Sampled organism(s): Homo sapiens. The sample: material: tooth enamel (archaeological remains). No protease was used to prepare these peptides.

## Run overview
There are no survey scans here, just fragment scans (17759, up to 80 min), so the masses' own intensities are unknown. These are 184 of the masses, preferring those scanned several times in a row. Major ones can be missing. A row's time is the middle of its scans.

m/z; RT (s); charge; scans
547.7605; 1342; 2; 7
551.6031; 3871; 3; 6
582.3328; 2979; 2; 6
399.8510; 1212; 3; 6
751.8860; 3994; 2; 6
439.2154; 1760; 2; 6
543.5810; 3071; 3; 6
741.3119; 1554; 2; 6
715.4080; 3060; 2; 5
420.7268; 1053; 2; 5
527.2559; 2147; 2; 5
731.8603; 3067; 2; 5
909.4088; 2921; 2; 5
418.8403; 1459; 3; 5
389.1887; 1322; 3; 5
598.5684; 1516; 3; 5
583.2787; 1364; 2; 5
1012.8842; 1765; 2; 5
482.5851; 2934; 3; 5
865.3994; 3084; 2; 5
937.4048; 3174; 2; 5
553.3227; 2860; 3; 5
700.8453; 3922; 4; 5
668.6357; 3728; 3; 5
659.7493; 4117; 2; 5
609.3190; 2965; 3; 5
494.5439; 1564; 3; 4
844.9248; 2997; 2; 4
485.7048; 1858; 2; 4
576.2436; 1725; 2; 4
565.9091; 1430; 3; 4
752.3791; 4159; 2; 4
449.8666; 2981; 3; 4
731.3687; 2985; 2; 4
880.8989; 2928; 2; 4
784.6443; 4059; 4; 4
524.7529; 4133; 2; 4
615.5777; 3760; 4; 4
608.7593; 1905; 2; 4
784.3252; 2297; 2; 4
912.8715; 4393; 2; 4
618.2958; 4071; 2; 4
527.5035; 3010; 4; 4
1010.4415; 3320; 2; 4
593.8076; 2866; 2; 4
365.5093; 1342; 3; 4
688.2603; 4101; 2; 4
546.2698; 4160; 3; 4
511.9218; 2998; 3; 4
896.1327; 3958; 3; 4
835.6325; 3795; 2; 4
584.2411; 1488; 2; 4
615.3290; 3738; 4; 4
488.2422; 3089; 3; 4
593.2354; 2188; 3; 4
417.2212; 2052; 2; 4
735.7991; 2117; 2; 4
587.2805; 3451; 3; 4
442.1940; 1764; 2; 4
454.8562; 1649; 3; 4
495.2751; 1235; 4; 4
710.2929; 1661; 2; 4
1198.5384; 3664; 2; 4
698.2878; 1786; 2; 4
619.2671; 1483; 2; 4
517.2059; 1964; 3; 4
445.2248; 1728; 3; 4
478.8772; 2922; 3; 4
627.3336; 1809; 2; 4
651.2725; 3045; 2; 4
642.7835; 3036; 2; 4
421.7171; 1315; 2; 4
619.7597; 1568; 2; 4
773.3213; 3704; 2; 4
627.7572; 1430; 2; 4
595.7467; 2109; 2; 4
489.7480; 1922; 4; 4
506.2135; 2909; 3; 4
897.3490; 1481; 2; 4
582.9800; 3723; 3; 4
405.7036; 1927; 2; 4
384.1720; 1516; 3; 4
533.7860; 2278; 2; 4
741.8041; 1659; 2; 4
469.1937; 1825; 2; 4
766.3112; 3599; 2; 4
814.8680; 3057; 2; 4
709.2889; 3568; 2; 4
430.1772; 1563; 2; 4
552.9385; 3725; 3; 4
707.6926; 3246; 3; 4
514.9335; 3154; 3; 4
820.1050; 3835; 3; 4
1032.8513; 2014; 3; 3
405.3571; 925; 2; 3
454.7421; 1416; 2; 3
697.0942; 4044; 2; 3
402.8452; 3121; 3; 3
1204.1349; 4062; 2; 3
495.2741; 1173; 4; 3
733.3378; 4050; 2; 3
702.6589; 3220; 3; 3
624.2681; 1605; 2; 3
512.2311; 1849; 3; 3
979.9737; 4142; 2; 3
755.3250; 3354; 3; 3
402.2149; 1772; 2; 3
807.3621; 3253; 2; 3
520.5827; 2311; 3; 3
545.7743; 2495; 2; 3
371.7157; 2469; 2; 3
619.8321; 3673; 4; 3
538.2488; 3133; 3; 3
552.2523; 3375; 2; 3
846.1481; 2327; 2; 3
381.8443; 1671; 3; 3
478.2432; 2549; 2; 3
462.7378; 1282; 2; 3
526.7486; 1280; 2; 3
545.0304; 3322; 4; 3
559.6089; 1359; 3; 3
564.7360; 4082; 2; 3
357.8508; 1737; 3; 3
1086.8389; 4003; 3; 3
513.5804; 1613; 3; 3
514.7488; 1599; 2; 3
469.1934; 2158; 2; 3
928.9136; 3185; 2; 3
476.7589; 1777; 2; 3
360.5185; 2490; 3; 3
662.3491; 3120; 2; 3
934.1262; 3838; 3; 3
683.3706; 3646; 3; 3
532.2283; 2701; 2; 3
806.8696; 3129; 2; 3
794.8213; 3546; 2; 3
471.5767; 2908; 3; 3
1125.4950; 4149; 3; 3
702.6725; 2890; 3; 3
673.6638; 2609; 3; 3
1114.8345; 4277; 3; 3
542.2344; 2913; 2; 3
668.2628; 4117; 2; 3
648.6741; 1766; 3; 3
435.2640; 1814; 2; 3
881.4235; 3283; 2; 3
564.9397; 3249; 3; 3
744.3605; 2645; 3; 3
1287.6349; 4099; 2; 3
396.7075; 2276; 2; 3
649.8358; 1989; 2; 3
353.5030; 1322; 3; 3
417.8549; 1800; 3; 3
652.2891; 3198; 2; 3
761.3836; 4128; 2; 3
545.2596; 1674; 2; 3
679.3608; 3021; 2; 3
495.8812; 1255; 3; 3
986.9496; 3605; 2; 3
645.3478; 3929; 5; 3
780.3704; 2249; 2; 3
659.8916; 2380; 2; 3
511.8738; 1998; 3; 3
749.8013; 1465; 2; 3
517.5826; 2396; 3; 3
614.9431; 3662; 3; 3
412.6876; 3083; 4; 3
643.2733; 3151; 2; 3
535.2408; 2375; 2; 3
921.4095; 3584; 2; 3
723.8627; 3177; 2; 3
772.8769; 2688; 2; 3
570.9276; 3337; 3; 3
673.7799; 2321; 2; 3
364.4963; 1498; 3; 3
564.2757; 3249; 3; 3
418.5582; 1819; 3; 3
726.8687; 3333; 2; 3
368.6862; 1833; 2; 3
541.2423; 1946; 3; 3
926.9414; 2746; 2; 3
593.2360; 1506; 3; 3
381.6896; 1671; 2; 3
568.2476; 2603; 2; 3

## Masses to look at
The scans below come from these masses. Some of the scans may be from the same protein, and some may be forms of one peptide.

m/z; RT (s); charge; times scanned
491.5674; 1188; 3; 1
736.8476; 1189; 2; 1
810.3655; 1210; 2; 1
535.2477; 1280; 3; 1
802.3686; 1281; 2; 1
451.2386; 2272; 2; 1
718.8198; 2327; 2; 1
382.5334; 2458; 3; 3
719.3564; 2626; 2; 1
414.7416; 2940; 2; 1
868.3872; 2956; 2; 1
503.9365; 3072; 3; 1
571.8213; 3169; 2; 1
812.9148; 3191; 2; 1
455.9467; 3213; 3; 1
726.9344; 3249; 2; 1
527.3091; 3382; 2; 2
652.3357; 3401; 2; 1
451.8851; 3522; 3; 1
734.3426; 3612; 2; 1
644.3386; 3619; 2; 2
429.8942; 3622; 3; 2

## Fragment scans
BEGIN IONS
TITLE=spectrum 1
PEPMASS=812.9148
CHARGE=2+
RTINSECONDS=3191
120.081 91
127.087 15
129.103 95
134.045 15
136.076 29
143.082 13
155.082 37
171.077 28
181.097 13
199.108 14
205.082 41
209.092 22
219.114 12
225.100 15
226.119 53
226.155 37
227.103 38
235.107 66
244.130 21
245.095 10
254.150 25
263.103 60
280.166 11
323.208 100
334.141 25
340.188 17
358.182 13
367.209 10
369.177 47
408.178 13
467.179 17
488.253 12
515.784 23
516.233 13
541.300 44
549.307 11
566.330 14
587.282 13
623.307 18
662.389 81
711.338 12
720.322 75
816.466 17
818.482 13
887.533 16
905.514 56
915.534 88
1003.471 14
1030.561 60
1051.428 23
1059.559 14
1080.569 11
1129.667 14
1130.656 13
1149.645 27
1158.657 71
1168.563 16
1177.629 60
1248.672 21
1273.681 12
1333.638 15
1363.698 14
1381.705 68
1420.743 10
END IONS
Sequence: DKPPKPELPGVDFAD - 0.99
From: Ameloblastin (AMBN, Q9NP70)
Interpreted peaks: 120.081 F immonium, 134.045 y1, 205.082 y2, 226.119 b2-H2O, 227.103 b2-NH3, 244.130 b2, 254.150 internal-PGV, 323.208 internal-KPP, 334.141 y3-H2O, 340.188 internal-PEL, 369.177 internal-PGVD, 467.179 y4, 549.307 b5-NH3, 566.330 b5, 587.282 internal-PGVDFA, 662.389 internal-PPKPEL, 720.322 y7, 905.514 b8, 1130.656 a11, 1158.657 b11, 1273.681 b12, 1363.698 y13-H2O, 1381.705 y13, 1420.743 b13

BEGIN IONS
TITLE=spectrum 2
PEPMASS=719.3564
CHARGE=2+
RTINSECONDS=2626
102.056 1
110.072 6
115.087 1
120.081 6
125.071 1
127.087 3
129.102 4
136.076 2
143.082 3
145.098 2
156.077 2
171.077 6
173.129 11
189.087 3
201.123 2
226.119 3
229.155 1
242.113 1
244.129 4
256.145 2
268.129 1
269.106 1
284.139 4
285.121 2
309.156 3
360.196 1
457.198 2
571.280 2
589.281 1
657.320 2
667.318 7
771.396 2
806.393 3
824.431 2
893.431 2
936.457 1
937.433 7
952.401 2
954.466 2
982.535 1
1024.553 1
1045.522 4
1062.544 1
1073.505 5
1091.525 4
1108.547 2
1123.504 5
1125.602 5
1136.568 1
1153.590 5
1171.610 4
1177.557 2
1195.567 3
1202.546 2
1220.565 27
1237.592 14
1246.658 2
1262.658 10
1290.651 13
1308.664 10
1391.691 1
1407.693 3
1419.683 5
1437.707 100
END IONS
Sequence: SLPWMRPREHE - 0.99
From: Ameloblastin (AMBN, Q9NP70)
Interpreted peaks: 102.056 E immonium, 110.072 H immonium, 173.129 a2, 201.123 b2, 285.121 y2, 571.280 internal-PWMR, 667.318 y5, 771.396 b6, 806.393 y6-NH3, 824.431 internal-PWMRPR, 936.457 y7-H2O, 937.433 y7-NH3, 954.466 y7, 1024.553 b8, 1123.504 y8-NH3, 1125.602 a9, 1136.568 b9-NH3, 1153.590 b9, 1220.565 y9-NH3, 1237.592 y9, 1262.658 a10, 1290.651 b10, 1437.707 prec

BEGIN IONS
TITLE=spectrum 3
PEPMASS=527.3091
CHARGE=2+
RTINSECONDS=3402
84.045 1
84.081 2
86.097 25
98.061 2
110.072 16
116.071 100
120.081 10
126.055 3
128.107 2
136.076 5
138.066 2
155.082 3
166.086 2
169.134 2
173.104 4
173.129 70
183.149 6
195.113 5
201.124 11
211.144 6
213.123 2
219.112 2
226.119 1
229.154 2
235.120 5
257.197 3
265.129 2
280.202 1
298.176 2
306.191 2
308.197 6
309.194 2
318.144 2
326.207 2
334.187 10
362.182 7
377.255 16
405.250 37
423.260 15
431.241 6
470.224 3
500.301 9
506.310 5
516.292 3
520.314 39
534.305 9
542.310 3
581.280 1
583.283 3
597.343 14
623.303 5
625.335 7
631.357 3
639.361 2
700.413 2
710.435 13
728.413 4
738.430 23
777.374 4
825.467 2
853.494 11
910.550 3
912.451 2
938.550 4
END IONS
Sequence: SLPVHPPPLP - 0.99
From: Ameloblastin (AMBN, Q9NP70)
Interpreted peaks: 86.097 L/I immonium, 98.061 y1-H2O, 110.072 H immonium, 116.071 y1, 173.129 a2, 195.113 internal-PP, 201.124 b2, 211.144 y2-H2O, 229.154 y2, 235.120 internal-HP, 298.176 b3, 308.197 y3-H2O, 326.207 y3, 334.187 internal-PVH, 405.250 y4-H2O, 423.260 y4, 431.241 internal-PVHP, 506.310 a5, 516.292 b5-H2O, 520.314 y5, 534.305 b5, 631.357 b6, 700.413 a7, 728.413 b7, 825.467 b8, 853.494 y8, 910.550 a9, 938.550 b9

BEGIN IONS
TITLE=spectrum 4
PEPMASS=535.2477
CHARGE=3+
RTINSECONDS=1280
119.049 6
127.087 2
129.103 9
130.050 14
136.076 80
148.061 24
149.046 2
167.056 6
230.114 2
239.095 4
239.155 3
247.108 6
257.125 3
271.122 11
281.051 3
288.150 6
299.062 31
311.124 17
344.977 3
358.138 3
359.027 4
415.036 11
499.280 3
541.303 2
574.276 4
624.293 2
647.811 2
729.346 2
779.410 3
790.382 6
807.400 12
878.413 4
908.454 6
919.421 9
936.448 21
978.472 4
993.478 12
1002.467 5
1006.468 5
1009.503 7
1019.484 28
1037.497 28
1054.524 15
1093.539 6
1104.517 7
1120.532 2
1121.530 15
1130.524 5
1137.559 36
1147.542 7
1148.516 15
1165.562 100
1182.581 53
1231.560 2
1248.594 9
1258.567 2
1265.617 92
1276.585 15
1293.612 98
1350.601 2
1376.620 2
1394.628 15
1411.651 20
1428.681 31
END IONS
Sequence: MRPREHETQQYE - 0.99
From: Ameloblastin (AMBN, Q9NP70)
Interpreted peaks: 130.050 y1-H2O, 136.076 Y immonium, 148.061 y1, 230.114 internal-TQ, 257.125 internal-QQ, 271.122 b2-NH3, 288.150 b2, 311.124 y2, 541.303 b4, 574.276 b9-H2O^2, 779.410 a6, 790.382 b6-NH3, 807.400 b6, 908.454 a7, 919.421 b7-NH3, 936.448 b7, 1009.503 a8, 1019.484 b8-H2O, 1037.497 b8, 1137.559 a9, 1147.542 b9-H2O, 1165.562 b9, 1265.617 a10, 1276.585 b10-NH3, 1293.612 b10

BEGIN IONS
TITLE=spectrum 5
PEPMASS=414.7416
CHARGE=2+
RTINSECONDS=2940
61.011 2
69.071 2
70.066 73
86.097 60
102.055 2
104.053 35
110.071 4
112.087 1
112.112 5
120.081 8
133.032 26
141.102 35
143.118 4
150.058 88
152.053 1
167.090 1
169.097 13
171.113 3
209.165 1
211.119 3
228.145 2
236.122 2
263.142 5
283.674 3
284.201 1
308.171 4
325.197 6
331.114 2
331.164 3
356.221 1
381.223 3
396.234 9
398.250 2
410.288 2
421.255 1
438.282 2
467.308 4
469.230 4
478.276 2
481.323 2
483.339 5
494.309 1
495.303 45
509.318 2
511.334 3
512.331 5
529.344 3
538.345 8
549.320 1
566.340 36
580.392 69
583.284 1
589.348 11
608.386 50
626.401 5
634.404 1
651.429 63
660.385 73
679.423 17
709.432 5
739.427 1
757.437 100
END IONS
Sequence: APARLGIM - 0.99
From: Ameloblastin (AMBN, Q9NP70)
Interpreted peaks: 70.066 P immonium, 86.097 L/I immonium, 104.053 M immonium, 112.087 R-NH3 immonium, 141.102 a2, 143.118 internal-LG-CO, 150.058 y1, 169.097 b2, 171.113 internal-LG, 228.145 internal-AR, 263.142 y2, 283.674 b6^2, 325.197 internal-PAR, 396.234 b4, 398.250 internal-ARLG, 438.282 internal-PARL, 481.323 a5, 495.303 internal-PARLG, 509.318 b5, 538.345 a6, 566.340 b6, 589.348 y5, 608.386 internal-PARLGI, 651.429 a7, 660.385 y6, 679.423 b7, 757.437 y7

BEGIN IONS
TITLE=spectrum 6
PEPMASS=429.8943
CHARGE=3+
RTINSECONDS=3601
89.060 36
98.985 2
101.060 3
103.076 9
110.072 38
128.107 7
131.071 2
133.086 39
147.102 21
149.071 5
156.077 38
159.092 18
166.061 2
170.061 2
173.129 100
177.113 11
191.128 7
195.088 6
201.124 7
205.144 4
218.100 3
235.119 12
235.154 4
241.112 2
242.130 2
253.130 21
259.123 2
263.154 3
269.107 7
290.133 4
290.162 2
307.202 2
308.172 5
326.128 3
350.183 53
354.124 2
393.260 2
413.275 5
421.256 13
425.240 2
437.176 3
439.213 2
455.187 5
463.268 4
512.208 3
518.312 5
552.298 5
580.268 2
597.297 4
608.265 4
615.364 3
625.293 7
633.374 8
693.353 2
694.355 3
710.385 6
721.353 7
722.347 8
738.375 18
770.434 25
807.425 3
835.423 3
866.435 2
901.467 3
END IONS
Sequence: SLWMHGLLPPH - 0.99
From: Ameloblastin (AMBN, Q9NP70)
Interpreted peaks: 110.072 H immonium, 156.077 y1, 159.092 W immonium, 173.129 a2, 195.088 internal-HG, 201.124 b2, 235.119 y2-H2O, 241.112 internal-MH-CO, 253.130 y2, 269.107 internal-MH, 308.172 internal-HGL, 326.128 internal-MHG, 350.183 y3, 421.256 internal-HGLL, 439.213 internal-MHGL, 455.187 internal-WMH, 463.268 y4, 512.208 internal-WMHG, 633.374 y6, 770.434 y7, 901.467 y8

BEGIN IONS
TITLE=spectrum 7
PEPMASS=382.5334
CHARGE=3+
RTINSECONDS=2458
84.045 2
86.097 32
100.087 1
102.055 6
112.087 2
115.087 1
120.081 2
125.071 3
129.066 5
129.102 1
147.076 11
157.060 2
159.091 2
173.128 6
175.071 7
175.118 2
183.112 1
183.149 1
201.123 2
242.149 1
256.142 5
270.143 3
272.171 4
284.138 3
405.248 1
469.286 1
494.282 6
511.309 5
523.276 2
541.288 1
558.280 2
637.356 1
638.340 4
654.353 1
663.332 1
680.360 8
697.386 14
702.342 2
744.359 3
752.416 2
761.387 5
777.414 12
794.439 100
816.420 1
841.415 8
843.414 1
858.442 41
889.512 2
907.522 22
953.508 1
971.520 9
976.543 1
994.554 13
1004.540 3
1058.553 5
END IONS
Sequence: SSLPWM(ox)RPR - 0.99
From: Ameloblastin (AMBN, Q9NP70)
Interpreted peaks: 86.097 L/I immonium, 112.087 R-NH3 immonium, 147.076 a2, 157.060 b2-H2O, 159.091 W immonium, 175.071 b2, 175.118 y1, 270.143 b3-H2O, 272.171 y2, 511.309 y4-CH4SO, 558.280 y4-NH3, 697.386 y5-CH4SO, 744.359 y5-NH3, 761.387 y5, 794.439 y6-CH4SO, 841.415 y6-NH3, 858.442 y6, 907.522 y7-CH4SO, 971.520 y7, 994.554 y8-CH4SO, 1058.553 y8

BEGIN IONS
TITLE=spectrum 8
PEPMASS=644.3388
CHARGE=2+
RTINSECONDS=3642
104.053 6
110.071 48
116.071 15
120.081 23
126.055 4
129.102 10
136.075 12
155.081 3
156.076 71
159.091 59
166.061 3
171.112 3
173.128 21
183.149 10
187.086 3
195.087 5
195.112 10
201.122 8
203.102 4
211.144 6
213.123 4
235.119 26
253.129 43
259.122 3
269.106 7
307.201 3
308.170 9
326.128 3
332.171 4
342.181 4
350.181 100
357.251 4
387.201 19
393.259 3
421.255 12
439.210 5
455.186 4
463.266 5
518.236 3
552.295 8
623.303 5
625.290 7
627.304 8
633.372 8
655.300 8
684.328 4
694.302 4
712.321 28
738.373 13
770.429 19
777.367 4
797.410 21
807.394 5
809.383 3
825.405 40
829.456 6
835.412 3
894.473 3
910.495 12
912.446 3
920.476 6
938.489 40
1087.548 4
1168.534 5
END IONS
Same neutral mass as scan 6, in a different charge state. Recurring here: that scan's b2, y1, y2, y3, y4, y6 and y7.
Sequence: SLWMHGLLPPH - 0.99
From: Ameloblastin (AMBN, Q9NP70)
Interpreted peaks: 104.053 M immonium, 110.071 H immonium, 156.076 y1, 159.091 W immonium, 171.112 internal-GL, 173.128 a2, 183.149 internal-LP-CO, 195.087 internal-HG, 195.112 internal-PP, 201.122 b2, 211.144 internal-LP, 235.119 y2-H2O, 253.129 y2, 269.106 internal-MH, 308.170 internal-HGL, 326.128 internal-MHG, 332.171 y3-H2O, 350.181 y3, 387.201 b3, 421.255 internal-HGLL, 439.210 internal-MHGL, 455.186 internal-WMH, 463.266 y4, 518.236 b4, 627.304 a5, 633.372 y6, 655.300 b5, 684.328 a6, 712.321 b6, 770.429 y7, 797.410 a7, 807.394 b7-H2O, 825.405 b7, 910.495 a8, 920.476 b8-H2O, 938.489 b8, 1087.548 y9

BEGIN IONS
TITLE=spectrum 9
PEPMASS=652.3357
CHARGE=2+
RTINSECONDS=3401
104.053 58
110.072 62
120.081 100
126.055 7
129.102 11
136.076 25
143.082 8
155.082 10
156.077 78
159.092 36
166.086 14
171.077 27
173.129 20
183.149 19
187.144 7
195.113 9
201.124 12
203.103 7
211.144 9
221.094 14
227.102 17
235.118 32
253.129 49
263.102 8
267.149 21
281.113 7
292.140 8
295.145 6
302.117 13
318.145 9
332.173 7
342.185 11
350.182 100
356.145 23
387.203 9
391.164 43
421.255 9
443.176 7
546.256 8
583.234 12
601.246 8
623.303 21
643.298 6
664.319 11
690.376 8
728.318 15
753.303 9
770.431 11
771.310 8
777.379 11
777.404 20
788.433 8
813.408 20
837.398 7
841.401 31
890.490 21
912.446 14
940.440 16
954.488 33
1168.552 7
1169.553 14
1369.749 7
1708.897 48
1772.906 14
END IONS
Compared with scan 8, the neutral mass is about 15.99 Da heavier. The peaks in common include that scan's b2, b3, y1, y2, y3 and y7. Shifted by that mass: scan 8's b6 to 728.318, b7 to 841.401, b8 to 954.488.
Sequence: SLWM(ox)HGLLPPH - 0.99
From: Ameloblastin (AMBN, Q9NP70)
Interpreted peaks: 104.053 M immonium, 110.072 H immonium, 156.077 y1, 159.092 W immonium, 173.129 a2, 201.124 b2, 235.118 y2-H2O, 253.129 y2, 332.173 y3-H2O, 350.182 y3, 387.203 b3, 421.255 internal-HGLL, 664.319 b6-CH4SO, 728.318 b6, 770.431 y7, 777.404 b7-CH4SO, 813.408 a7, 841.401 b7, 890.490 b8-CH4SO, 954.488 b8

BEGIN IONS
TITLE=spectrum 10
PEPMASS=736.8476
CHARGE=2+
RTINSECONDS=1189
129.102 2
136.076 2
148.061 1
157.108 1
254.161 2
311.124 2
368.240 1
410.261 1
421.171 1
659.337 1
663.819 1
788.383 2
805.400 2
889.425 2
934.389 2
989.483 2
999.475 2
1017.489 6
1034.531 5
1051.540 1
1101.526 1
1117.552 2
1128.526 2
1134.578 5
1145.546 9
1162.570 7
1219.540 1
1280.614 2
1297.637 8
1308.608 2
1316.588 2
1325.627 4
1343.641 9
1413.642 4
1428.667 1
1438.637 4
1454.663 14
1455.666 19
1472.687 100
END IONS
Against scan 4, the neutral mass is about 131.04 Da lighter. Recurring here: that scan's y1 and y2. Shifted by that mass: that scan's b4 to 410.261 (b3 here), b7 to 805.400 (b6 here), b10 to 1162.570 (b9 here).
Sequence: RPREHETQQYE - 0.99
From: Ameloblastin (AMBN, Q9NP70)
Interpreted peaks: 136.076 Y immonium, 148.061 y1, 254.161 b2, 311.124 y2, 410.261 b3, 421.171 y3-H2O, 659.337 b5-NH3, 788.383 b6-NH3, 805.400 b6, 889.425 b7-NH3, 934.389 y7, 1017.489 b8-NH3, 1134.578 a9, 1145.546 b9-NH3, 1162.570 b9, 1219.540 y9, 1297.637 a10, 1308.608 b10-NH3, 1316.588 y10, 1325.627 b10, 1472.687 prec

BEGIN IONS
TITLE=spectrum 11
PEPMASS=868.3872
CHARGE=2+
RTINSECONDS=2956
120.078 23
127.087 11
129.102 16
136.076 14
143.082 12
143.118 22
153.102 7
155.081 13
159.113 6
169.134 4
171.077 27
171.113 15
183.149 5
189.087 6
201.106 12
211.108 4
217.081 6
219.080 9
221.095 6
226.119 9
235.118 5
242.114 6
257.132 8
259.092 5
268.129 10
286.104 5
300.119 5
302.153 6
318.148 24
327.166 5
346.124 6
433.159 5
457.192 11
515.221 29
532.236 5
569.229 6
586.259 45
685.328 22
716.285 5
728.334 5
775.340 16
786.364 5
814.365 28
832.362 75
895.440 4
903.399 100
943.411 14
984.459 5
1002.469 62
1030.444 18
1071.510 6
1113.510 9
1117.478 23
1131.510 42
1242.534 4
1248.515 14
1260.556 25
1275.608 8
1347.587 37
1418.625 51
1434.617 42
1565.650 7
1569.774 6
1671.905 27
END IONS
Sequence: GIMSSEEVAGGREDPMA - 0.99
From: Ameloblastin (AMBN, Q9NP70)
Interpreted peaks: 143.118 a2, 153.102 b2-H2O, 171.113 b2, 189.087 internal-SE-CO, 217.081 internal-SE, 219.080 internal-MS, 221.095 y2, 259.092 internal-EE, 302.153 b3, 318.148 y3, 346.124 internal-SEE, 433.159 internal-SSEE, 775.340 y7, 832.362 y8, 903.399 y9, 943.411 b10-H2O, 984.459 y10-H2O, 1002.469 y10, 1113.510 y11-H2O, 1131.510 y11, 1242.534 y12-H2O, 1260.556 y12, 1347.587 y13, 1418.625 b14, 1434.617 y14, 1565.650 y15

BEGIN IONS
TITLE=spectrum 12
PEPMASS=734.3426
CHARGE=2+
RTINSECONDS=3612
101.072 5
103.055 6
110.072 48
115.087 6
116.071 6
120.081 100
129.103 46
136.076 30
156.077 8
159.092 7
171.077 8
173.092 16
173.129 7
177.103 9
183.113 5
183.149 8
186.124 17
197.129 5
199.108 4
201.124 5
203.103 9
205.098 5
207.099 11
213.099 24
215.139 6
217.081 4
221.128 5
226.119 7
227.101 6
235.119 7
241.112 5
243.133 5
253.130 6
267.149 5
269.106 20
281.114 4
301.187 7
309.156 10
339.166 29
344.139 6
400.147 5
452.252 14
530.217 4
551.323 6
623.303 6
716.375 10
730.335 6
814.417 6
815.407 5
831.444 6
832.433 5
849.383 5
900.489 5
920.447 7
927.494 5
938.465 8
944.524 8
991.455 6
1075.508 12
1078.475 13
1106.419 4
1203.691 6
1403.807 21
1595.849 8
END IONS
Sequence: GFGKSFNSLWMHG - 0.99
From: Ameloblastin (AMBN, Q9NP70)
Interpreted peaks: 110.072 H immonium, 120.081 F immonium, 159.092 W immonium, 177.103 a2, 205.098 b2, 213.099 y2, 344.139 y3, 530.217 y4, 623.303 y11-H2O^2, 730.335 y6, 920.447 b9-H2O, 938.465 b9, 991.455 y8, 1078.475 y9

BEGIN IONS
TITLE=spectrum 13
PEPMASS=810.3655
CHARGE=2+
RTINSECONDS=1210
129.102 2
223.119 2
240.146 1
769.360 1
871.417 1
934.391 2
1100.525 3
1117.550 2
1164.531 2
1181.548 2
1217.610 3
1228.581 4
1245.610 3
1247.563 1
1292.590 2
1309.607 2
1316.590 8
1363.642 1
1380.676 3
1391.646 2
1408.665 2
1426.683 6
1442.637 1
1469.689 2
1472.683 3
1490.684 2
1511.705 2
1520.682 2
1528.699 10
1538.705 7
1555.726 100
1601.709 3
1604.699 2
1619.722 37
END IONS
Against scan 10, this peptide measures about 147.04 Da heavier. Recurring here: scan 10's y7 and y10. Shifted by that mass: scan 10's b9 to 1309.607 (b10 here), b10 to 1472.683 (b11 here).
Sequence: M(ox)RPREHETQQYE - 0.90
From: Ameloblastin (AMBN, Q9NP70)
Interpreted peaks: 240.146 b2-CH4SO, 934.391 y7, 1117.550 b9-CH4SO, 1164.531 b9-NH3, 1181.548 b9, 1245.610 b10-CH4SO, 1292.590 b10-NH3, 1309.607 b10, 1316.590 y10, 1408.665 b11-CH4SO, 1472.683 b11, 1619.722 prec

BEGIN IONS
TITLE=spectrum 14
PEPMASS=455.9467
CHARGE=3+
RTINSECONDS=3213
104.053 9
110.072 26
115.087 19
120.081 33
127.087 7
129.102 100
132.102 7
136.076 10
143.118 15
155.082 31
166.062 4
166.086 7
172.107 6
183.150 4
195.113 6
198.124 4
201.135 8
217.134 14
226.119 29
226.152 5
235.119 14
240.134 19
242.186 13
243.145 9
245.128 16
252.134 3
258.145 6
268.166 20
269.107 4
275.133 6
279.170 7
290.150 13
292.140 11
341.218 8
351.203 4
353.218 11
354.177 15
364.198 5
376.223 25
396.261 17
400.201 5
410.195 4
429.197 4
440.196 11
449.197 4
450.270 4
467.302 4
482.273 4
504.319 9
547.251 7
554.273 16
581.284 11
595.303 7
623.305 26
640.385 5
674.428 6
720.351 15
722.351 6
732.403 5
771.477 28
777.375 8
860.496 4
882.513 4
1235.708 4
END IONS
Sequence: LKPQQPGLKPFL - 0.99
From: Ameloblastin (AMBN, Q9NP70)
Interpreted peaks: 120.081 F immonium, 132.102 y1, 242.186 b2, 279.170 y2, 376.223 y3, 450.270 y8^2, 467.302 b4, 504.319 y4, 674.428 y6, 732.403 b7-NH3, 771.477 y7, 882.513 y8-NH3, 1235.708 y11-NH3

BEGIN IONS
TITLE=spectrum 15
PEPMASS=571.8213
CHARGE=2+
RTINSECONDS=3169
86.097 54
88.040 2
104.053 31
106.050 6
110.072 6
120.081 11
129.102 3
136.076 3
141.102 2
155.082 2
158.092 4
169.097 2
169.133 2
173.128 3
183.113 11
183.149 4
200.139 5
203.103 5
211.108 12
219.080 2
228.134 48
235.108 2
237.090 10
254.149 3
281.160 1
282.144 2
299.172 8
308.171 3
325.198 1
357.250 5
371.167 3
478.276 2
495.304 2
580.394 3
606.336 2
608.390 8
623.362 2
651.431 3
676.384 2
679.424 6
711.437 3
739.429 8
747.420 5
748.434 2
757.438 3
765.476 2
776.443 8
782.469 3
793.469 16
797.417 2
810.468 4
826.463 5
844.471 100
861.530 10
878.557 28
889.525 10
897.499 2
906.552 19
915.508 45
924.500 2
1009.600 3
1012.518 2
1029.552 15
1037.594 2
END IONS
Sequence: LNAPARLGIMS - 0.99
From: Ameloblastin (AMBN, Q9NP70)
Interpreted peaks: 86.097 L/I immonium, 88.040 y1-H2O, 104.053 M immonium, 106.050 y1, 141.102 internal-AP-CO, 169.097 internal-AP, 200.139 a2, 211.108 b2-NH3, 219.080 y2-H2O, 228.134 b2, 237.090 y2, 281.160 b3-H2O, 282.144 b3-NH3, 299.172 b3, 325.198 internal-PAR, 495.304 internal-PARLG, 606.336 b6-NH3, 608.390 internal-PARLGI, 623.362 b6, 676.384 y6, 747.420 y7, 765.476 a8, 776.443 b8-NH3, 793.469 b8, 826.463 y8-H2O, 844.471 y8, 878.557 a9, 889.525 b9-NH3, 897.499 y9-H2O, 906.552 b9, 915.508 y9, 1009.600 a10, 1012.518 y10-NH3, 1029.552 y10, 1037.594 b10

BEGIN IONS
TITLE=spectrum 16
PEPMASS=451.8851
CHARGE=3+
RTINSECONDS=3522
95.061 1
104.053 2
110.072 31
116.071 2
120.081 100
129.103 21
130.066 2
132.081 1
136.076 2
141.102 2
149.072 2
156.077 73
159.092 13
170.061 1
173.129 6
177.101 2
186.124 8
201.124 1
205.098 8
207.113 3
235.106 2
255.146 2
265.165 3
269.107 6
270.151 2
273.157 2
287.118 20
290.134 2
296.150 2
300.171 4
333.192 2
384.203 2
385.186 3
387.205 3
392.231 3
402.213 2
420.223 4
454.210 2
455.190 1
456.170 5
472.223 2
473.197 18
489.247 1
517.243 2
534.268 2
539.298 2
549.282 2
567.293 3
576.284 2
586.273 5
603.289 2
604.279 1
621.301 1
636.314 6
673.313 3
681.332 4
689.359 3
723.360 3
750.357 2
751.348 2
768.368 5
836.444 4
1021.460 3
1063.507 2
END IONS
Sequence: FGKSFNSLWMH - 0.99
From: Ameloblastin (AMBN, Q9NP70)
Interpreted peaks: 104.053 M immonium, 110.072 H immonium, 120.081 F immonium, 156.077 y1, 159.092 W immonium, 173.129 internal-SL-CO, 177.101 a2, 186.124 internal-GK, 201.124 internal-SL, 205.098 b2, 207.113 internal-SF-CO, 235.106 internal-SF, 255.146 internal-GKS-H2O, 269.107 y2-H2O, 273.157 internal-GKS, 287.118 y2, 300.171 internal-LW, 333.192 b3, 387.205 internal-SLW, 392.231 a4, 402.213 b4-H2O, 420.223 b4, 473.197 y3, 534.268 b9^2, 539.298 a5, 549.282 b5-H2O, 567.293 b5, 586.273 y4, 673.313 y5, 681.332 b6, 750.357 b7-H2O, 751.348 b7-NH3, 768.368 b7, 1021.460 y8

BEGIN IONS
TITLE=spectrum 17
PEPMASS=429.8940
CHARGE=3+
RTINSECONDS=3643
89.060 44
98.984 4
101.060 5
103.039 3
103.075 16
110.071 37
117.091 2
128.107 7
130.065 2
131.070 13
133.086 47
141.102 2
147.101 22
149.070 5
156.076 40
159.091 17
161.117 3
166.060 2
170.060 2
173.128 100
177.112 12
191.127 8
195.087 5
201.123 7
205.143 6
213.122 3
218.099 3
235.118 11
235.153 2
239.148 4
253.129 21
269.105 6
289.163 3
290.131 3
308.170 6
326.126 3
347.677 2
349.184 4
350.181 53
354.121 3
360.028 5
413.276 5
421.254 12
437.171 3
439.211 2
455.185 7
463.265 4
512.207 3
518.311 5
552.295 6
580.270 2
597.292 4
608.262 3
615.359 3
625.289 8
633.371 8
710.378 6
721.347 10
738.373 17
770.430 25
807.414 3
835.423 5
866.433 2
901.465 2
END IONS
The same precursor as scan 6. The peaks in common include that scan's b2, y1, y2, y3, y4, y6, y7 and y8.
Sequence: SLWMHGLLPPH - 0.99
From: Ameloblastin (AMBN, Q9NP70)
Interpreted peaks: 110.071 H immonium, 156.076 y1, 159.091 W immonium, 173.128 a2, 195.087 internal-HG, 201.123 b2, 235.118 y2-H2O, 253.129 y2, 269.105 internal-MH, 308.170 internal-HGL, 326.126 internal-MHG, 350.181 y3, 421.254 internal-HGLL, 439.211 internal-MHGL, 455.185 internal-WMH, 463.265 y4, 512.207 internal-WMHG, 633.371 y6, 770.430 y7, 901.465 y8

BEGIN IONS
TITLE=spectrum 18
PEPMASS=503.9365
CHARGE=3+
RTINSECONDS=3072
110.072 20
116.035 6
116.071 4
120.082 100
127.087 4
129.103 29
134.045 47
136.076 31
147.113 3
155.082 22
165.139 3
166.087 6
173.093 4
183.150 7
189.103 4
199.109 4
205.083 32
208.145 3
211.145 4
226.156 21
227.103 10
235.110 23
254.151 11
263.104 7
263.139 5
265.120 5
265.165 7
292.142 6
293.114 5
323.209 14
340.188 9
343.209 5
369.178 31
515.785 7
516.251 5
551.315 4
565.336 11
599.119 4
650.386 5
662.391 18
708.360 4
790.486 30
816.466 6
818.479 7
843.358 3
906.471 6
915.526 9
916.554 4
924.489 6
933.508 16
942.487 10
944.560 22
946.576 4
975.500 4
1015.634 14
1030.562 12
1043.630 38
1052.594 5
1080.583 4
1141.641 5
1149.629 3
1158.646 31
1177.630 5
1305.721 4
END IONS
Against scan 1, the neutral mass is about 115.03 Da lighter. Recurring here: that scan's y1 and y2. Moved by the same mass: scan 1's b8 to 790.486 (b7 here), b11 to 1043.630 (b10 here), b13 to 1305.721 (b12 here).
Sequence: KPPKPELPGVDFAD - 0.99
From: Ameloblastin (AMBN, Q9NP70)
Interpreted peaks: 116.035 y1-H2O, 120.082 F immonium, 127.087 internal-PG-CO, 134.045 y1, 155.082 internal-PG, 183.150 internal-LP-CO, 199.109 internal-PE-CO, 205.083 y2, 208.145 b2-H2O, 211.145 internal-LP, 226.156 b2, 227.103 internal-PE, 235.110 internal-DF-CO, 254.151 internal-PGV, 263.104 internal-DF, 323.209 b3, 340.188 internal-PEL, 369.178 internal-PGVD, 516.251 internal-PGVDF, 565.336 internal-PKPEL, 662.391 internal-PPKPEL, 790.486 b7, 944.560 b9, 1015.634 a10, 1043.630 b10, 1305.721 b12

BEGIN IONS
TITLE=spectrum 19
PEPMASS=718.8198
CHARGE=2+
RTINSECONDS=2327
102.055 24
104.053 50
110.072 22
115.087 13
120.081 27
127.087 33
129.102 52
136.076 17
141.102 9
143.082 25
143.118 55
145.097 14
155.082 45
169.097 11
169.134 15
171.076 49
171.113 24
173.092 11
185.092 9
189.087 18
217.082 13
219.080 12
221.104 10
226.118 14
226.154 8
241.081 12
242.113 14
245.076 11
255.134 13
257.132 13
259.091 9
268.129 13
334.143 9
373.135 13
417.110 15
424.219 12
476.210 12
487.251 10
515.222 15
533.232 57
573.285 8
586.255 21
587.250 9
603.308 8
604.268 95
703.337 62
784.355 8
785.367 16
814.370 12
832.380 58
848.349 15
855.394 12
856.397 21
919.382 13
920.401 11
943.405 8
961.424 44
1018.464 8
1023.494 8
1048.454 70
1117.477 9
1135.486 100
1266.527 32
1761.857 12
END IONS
Compared with scan 11, the neutral mass is about 299.13 Da lighter. The peaks in common include that scan's b2. Moved by the same mass: that scan's y8 to 533.232 (y5 here), y9 to 604.268 (y6 here), y10 to 703.337 (y7 here), y11 to 832.380 (y8 here), y13 to 1048.454 (y10 here).
Sequence: GIMSSEEVAGGRED - 0.99
From: Ameloblastin (AMBN, Q9NP70)
Interpreted peaks: 102.055 E immonium, 104.053 M immonium, 143.118 a2, 171.113 b2, 189.087 internal-SE-CO, 217.082 internal-SE, 219.080 internal-MS, 241.081 internal-EE-H2O, 245.076 y2-H2O, 259.091 internal-EE, 515.222 y5-H2O, 533.232 y5, 586.255 y6-H2O, 587.250 b6-H2O, 604.268 y6, 703.337 y7, 814.370 y8-H2O, 832.380 y8, 961.424 b10, 1048.454 y10, 1117.477 y11-H2O, 1135.486 y11, 1266.527 y12

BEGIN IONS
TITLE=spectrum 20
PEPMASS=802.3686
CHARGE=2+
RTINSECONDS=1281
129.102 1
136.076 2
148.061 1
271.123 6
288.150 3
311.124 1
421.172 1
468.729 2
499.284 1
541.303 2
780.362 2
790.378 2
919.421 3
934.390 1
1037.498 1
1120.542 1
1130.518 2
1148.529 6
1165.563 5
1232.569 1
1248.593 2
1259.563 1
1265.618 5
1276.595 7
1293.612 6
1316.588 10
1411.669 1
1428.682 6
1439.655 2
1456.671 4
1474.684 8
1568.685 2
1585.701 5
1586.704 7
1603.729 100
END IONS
The same neutral mass as scan 4, at another charge and at about the same time. The peaks in common include that scan's b2, b4, b8, b9, b10, y1 and y2.
Sequence: MRPREHETQQYE - 0.99
From: Ameloblastin (AMBN, Q9NP70)
Interpreted peaks: 136.076 Y immonium, 148.061 y1, 271.123 b2-NH3, 288.150 b2, 311.124 y2, 421.172 y3-H2O, 468.729 b7^2, 541.303 b4, 790.378 b6-NH3, 919.421 b7-NH3, 934.390 y7, 1037.498 b8, 1148.529 b9-NH3, 1165.563 b9, 1265.618 a10, 1276.595 b10-NH3, 1293.612 b10, 1316.588 y10, 1428.682 a11, 1439.655 b11-NH3, 1456.671 b11, 1603.729 prec

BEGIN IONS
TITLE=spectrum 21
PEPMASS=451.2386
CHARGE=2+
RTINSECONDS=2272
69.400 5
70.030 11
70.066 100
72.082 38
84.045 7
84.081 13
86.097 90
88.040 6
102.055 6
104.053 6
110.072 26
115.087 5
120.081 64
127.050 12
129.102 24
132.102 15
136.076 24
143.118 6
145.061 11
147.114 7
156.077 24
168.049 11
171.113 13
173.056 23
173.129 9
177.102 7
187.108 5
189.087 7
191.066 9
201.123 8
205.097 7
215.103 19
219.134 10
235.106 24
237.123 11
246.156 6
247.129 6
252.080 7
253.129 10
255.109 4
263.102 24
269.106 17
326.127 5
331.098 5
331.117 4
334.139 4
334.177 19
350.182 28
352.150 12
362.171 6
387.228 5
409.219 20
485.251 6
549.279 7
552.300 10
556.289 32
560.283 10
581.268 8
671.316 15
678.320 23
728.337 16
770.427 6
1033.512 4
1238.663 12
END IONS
Against scan 17, the neutral mass is about 386.20 Da lighter. The peaks in common include scan 17's y1, y2, y3 and y7.
Sequence: MHGLLPPH - 0.99
From: Ameloblastin (AMBN, Q9NP70)
Interpreted peaks: 70.066 P immonium, 86.097 L/I immonium, 104.053 M immonium, 110.072 H immonium, 156.077 y1, 253.129 y2, 269.106 b2, 326.127 b3, 350.182 y3, 552.300 b5, 770.427 y7

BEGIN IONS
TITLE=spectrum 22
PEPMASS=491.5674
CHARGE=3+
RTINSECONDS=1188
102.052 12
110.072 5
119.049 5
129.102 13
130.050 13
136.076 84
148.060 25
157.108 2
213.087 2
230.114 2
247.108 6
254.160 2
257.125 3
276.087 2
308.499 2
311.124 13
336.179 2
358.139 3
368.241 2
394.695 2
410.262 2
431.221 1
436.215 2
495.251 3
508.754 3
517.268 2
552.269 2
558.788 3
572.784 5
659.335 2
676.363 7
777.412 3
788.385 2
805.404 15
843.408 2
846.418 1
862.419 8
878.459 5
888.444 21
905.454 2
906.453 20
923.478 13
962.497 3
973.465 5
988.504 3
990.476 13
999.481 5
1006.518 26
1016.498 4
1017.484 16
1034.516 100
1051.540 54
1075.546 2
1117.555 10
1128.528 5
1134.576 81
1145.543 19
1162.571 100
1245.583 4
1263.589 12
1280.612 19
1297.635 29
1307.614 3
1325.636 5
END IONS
The same neutral mass as scan 10, in a different charge state and at about the same time. Recurring here: that scan's b2, b3, b6, b9, b10, y1 and y2.
Sequence: RPREHETQQYE - 0.99
From: Ameloblastin (AMBN, Q9NP70)
Interpreted peaks: 110.072 H immonium, 130.050 y1-H2O, 136.076 Y immonium, 148.060 y1, 230.114 internal-TQ, 254.160 b2, 257.125 internal-QQ, 311.124 y2, 394.695 b6-NH3^2, 410.262 b3, 508.754 b8-H2O^2, 572.784 b9-H2O^2, 659.335 b5-NH3, 676.363 b5, 777.412 a6, 788.385 b6-NH3, 805.404 b6, 878.459 a7, 888.444 b7-H2O, 906.453 b7, 1006.518 a8, 1016.498 b8-H2O, 1017.484 b8-NH3, 1034.516 b8, 1134.576 a9, 1145.543 b9-NH3, 1162.571 b9, 1297.635 a10, 1307.614 b10-H2O, 1325.636 b10

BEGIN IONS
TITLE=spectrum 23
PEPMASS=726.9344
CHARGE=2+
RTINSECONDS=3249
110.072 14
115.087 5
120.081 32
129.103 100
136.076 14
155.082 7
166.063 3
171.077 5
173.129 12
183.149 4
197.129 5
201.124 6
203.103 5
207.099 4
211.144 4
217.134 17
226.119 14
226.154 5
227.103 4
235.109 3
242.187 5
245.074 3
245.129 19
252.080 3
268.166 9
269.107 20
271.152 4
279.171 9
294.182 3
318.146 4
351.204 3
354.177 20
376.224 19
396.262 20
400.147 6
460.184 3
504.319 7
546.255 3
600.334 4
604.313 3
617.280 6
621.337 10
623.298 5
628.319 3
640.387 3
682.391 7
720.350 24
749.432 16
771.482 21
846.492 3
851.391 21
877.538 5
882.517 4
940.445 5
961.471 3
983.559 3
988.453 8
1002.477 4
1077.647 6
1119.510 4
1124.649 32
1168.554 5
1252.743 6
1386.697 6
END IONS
Against scan 14, this peptide measures about 87.04 Da heavier. Shared peaks include scan 14's y2, y3, y4 and y7.
Sequence: SLKPQQPGLKPFL - 0.99
From: Ameloblastin (AMBN, Q9NP70)
Interpreted peaks: 120.081 F immonium, 173.129 a2, 201.124 b2, 268.166 internal-PGL, 279.171 y2, 354.177 internal-PQQ, 376.224 y3, 396.262 internal-PGLK, 504.319 y4, 621.337 internal-PQQPGL, 640.387 internal-PGLKPF, 682.391 b6, 771.482 y7, 882.517 y8-NH3, 1077.647 b10, 1124.649 y10, 1252.743 y11

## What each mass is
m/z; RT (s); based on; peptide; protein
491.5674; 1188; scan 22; RPREHETQQYE; AMBN
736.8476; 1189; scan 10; RPREHETQQYE; AMBN
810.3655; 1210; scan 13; M(ox)RPREHETQQYE; AMBN
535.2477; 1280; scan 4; MRPREHETQQYE; AMBN
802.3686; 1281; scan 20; MRPREHETQQYE; AMBN
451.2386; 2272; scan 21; MHGLLPPH; AMBN
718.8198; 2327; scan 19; GIMSSEEVAGGRED; AMBN
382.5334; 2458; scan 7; SSLPWM(ox)RPR; AMBN
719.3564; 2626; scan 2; SLPWMRPREHE; AMBN
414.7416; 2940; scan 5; APARLGIM; AMBN
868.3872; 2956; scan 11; GIMSSEEVAGGREDPMA; AMBN
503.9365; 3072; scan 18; KPPKPELPGVDFAD; AMBN
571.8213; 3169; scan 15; LNAPARLGIMS; AMBN
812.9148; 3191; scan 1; DKPPKPELPGVDFAD; AMBN
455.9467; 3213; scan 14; LKPQQPGLKPFL; AMBN
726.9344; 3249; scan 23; SLKPQQPGLKPFL; AMBN
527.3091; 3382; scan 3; SLPVHPPPLP; AMBN
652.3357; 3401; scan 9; SLWM(ox)HGLLPPH; AMBN
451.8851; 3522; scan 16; FGKSFNSLWMH; AMBN
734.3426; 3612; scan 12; GFGKSFNSLWMHG; AMBN
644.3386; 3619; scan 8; SLWMHGLLPPH; AMBN
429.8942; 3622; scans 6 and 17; SLWMHGLLPPH; AMBN

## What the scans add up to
- Scans 1, 2, 3, 4, 5, 6, 7, 8, 9, 10, 11, 12, 13, 14, 15, 16, 17, 18, 19, 20, 21, 22 and 23: 17 peptides of Ameloblastin (AMBN, Q9NP70). These scans cover residues 66-100, 102-111, 115-127, 171-185 and 251-274 of its 447 residues.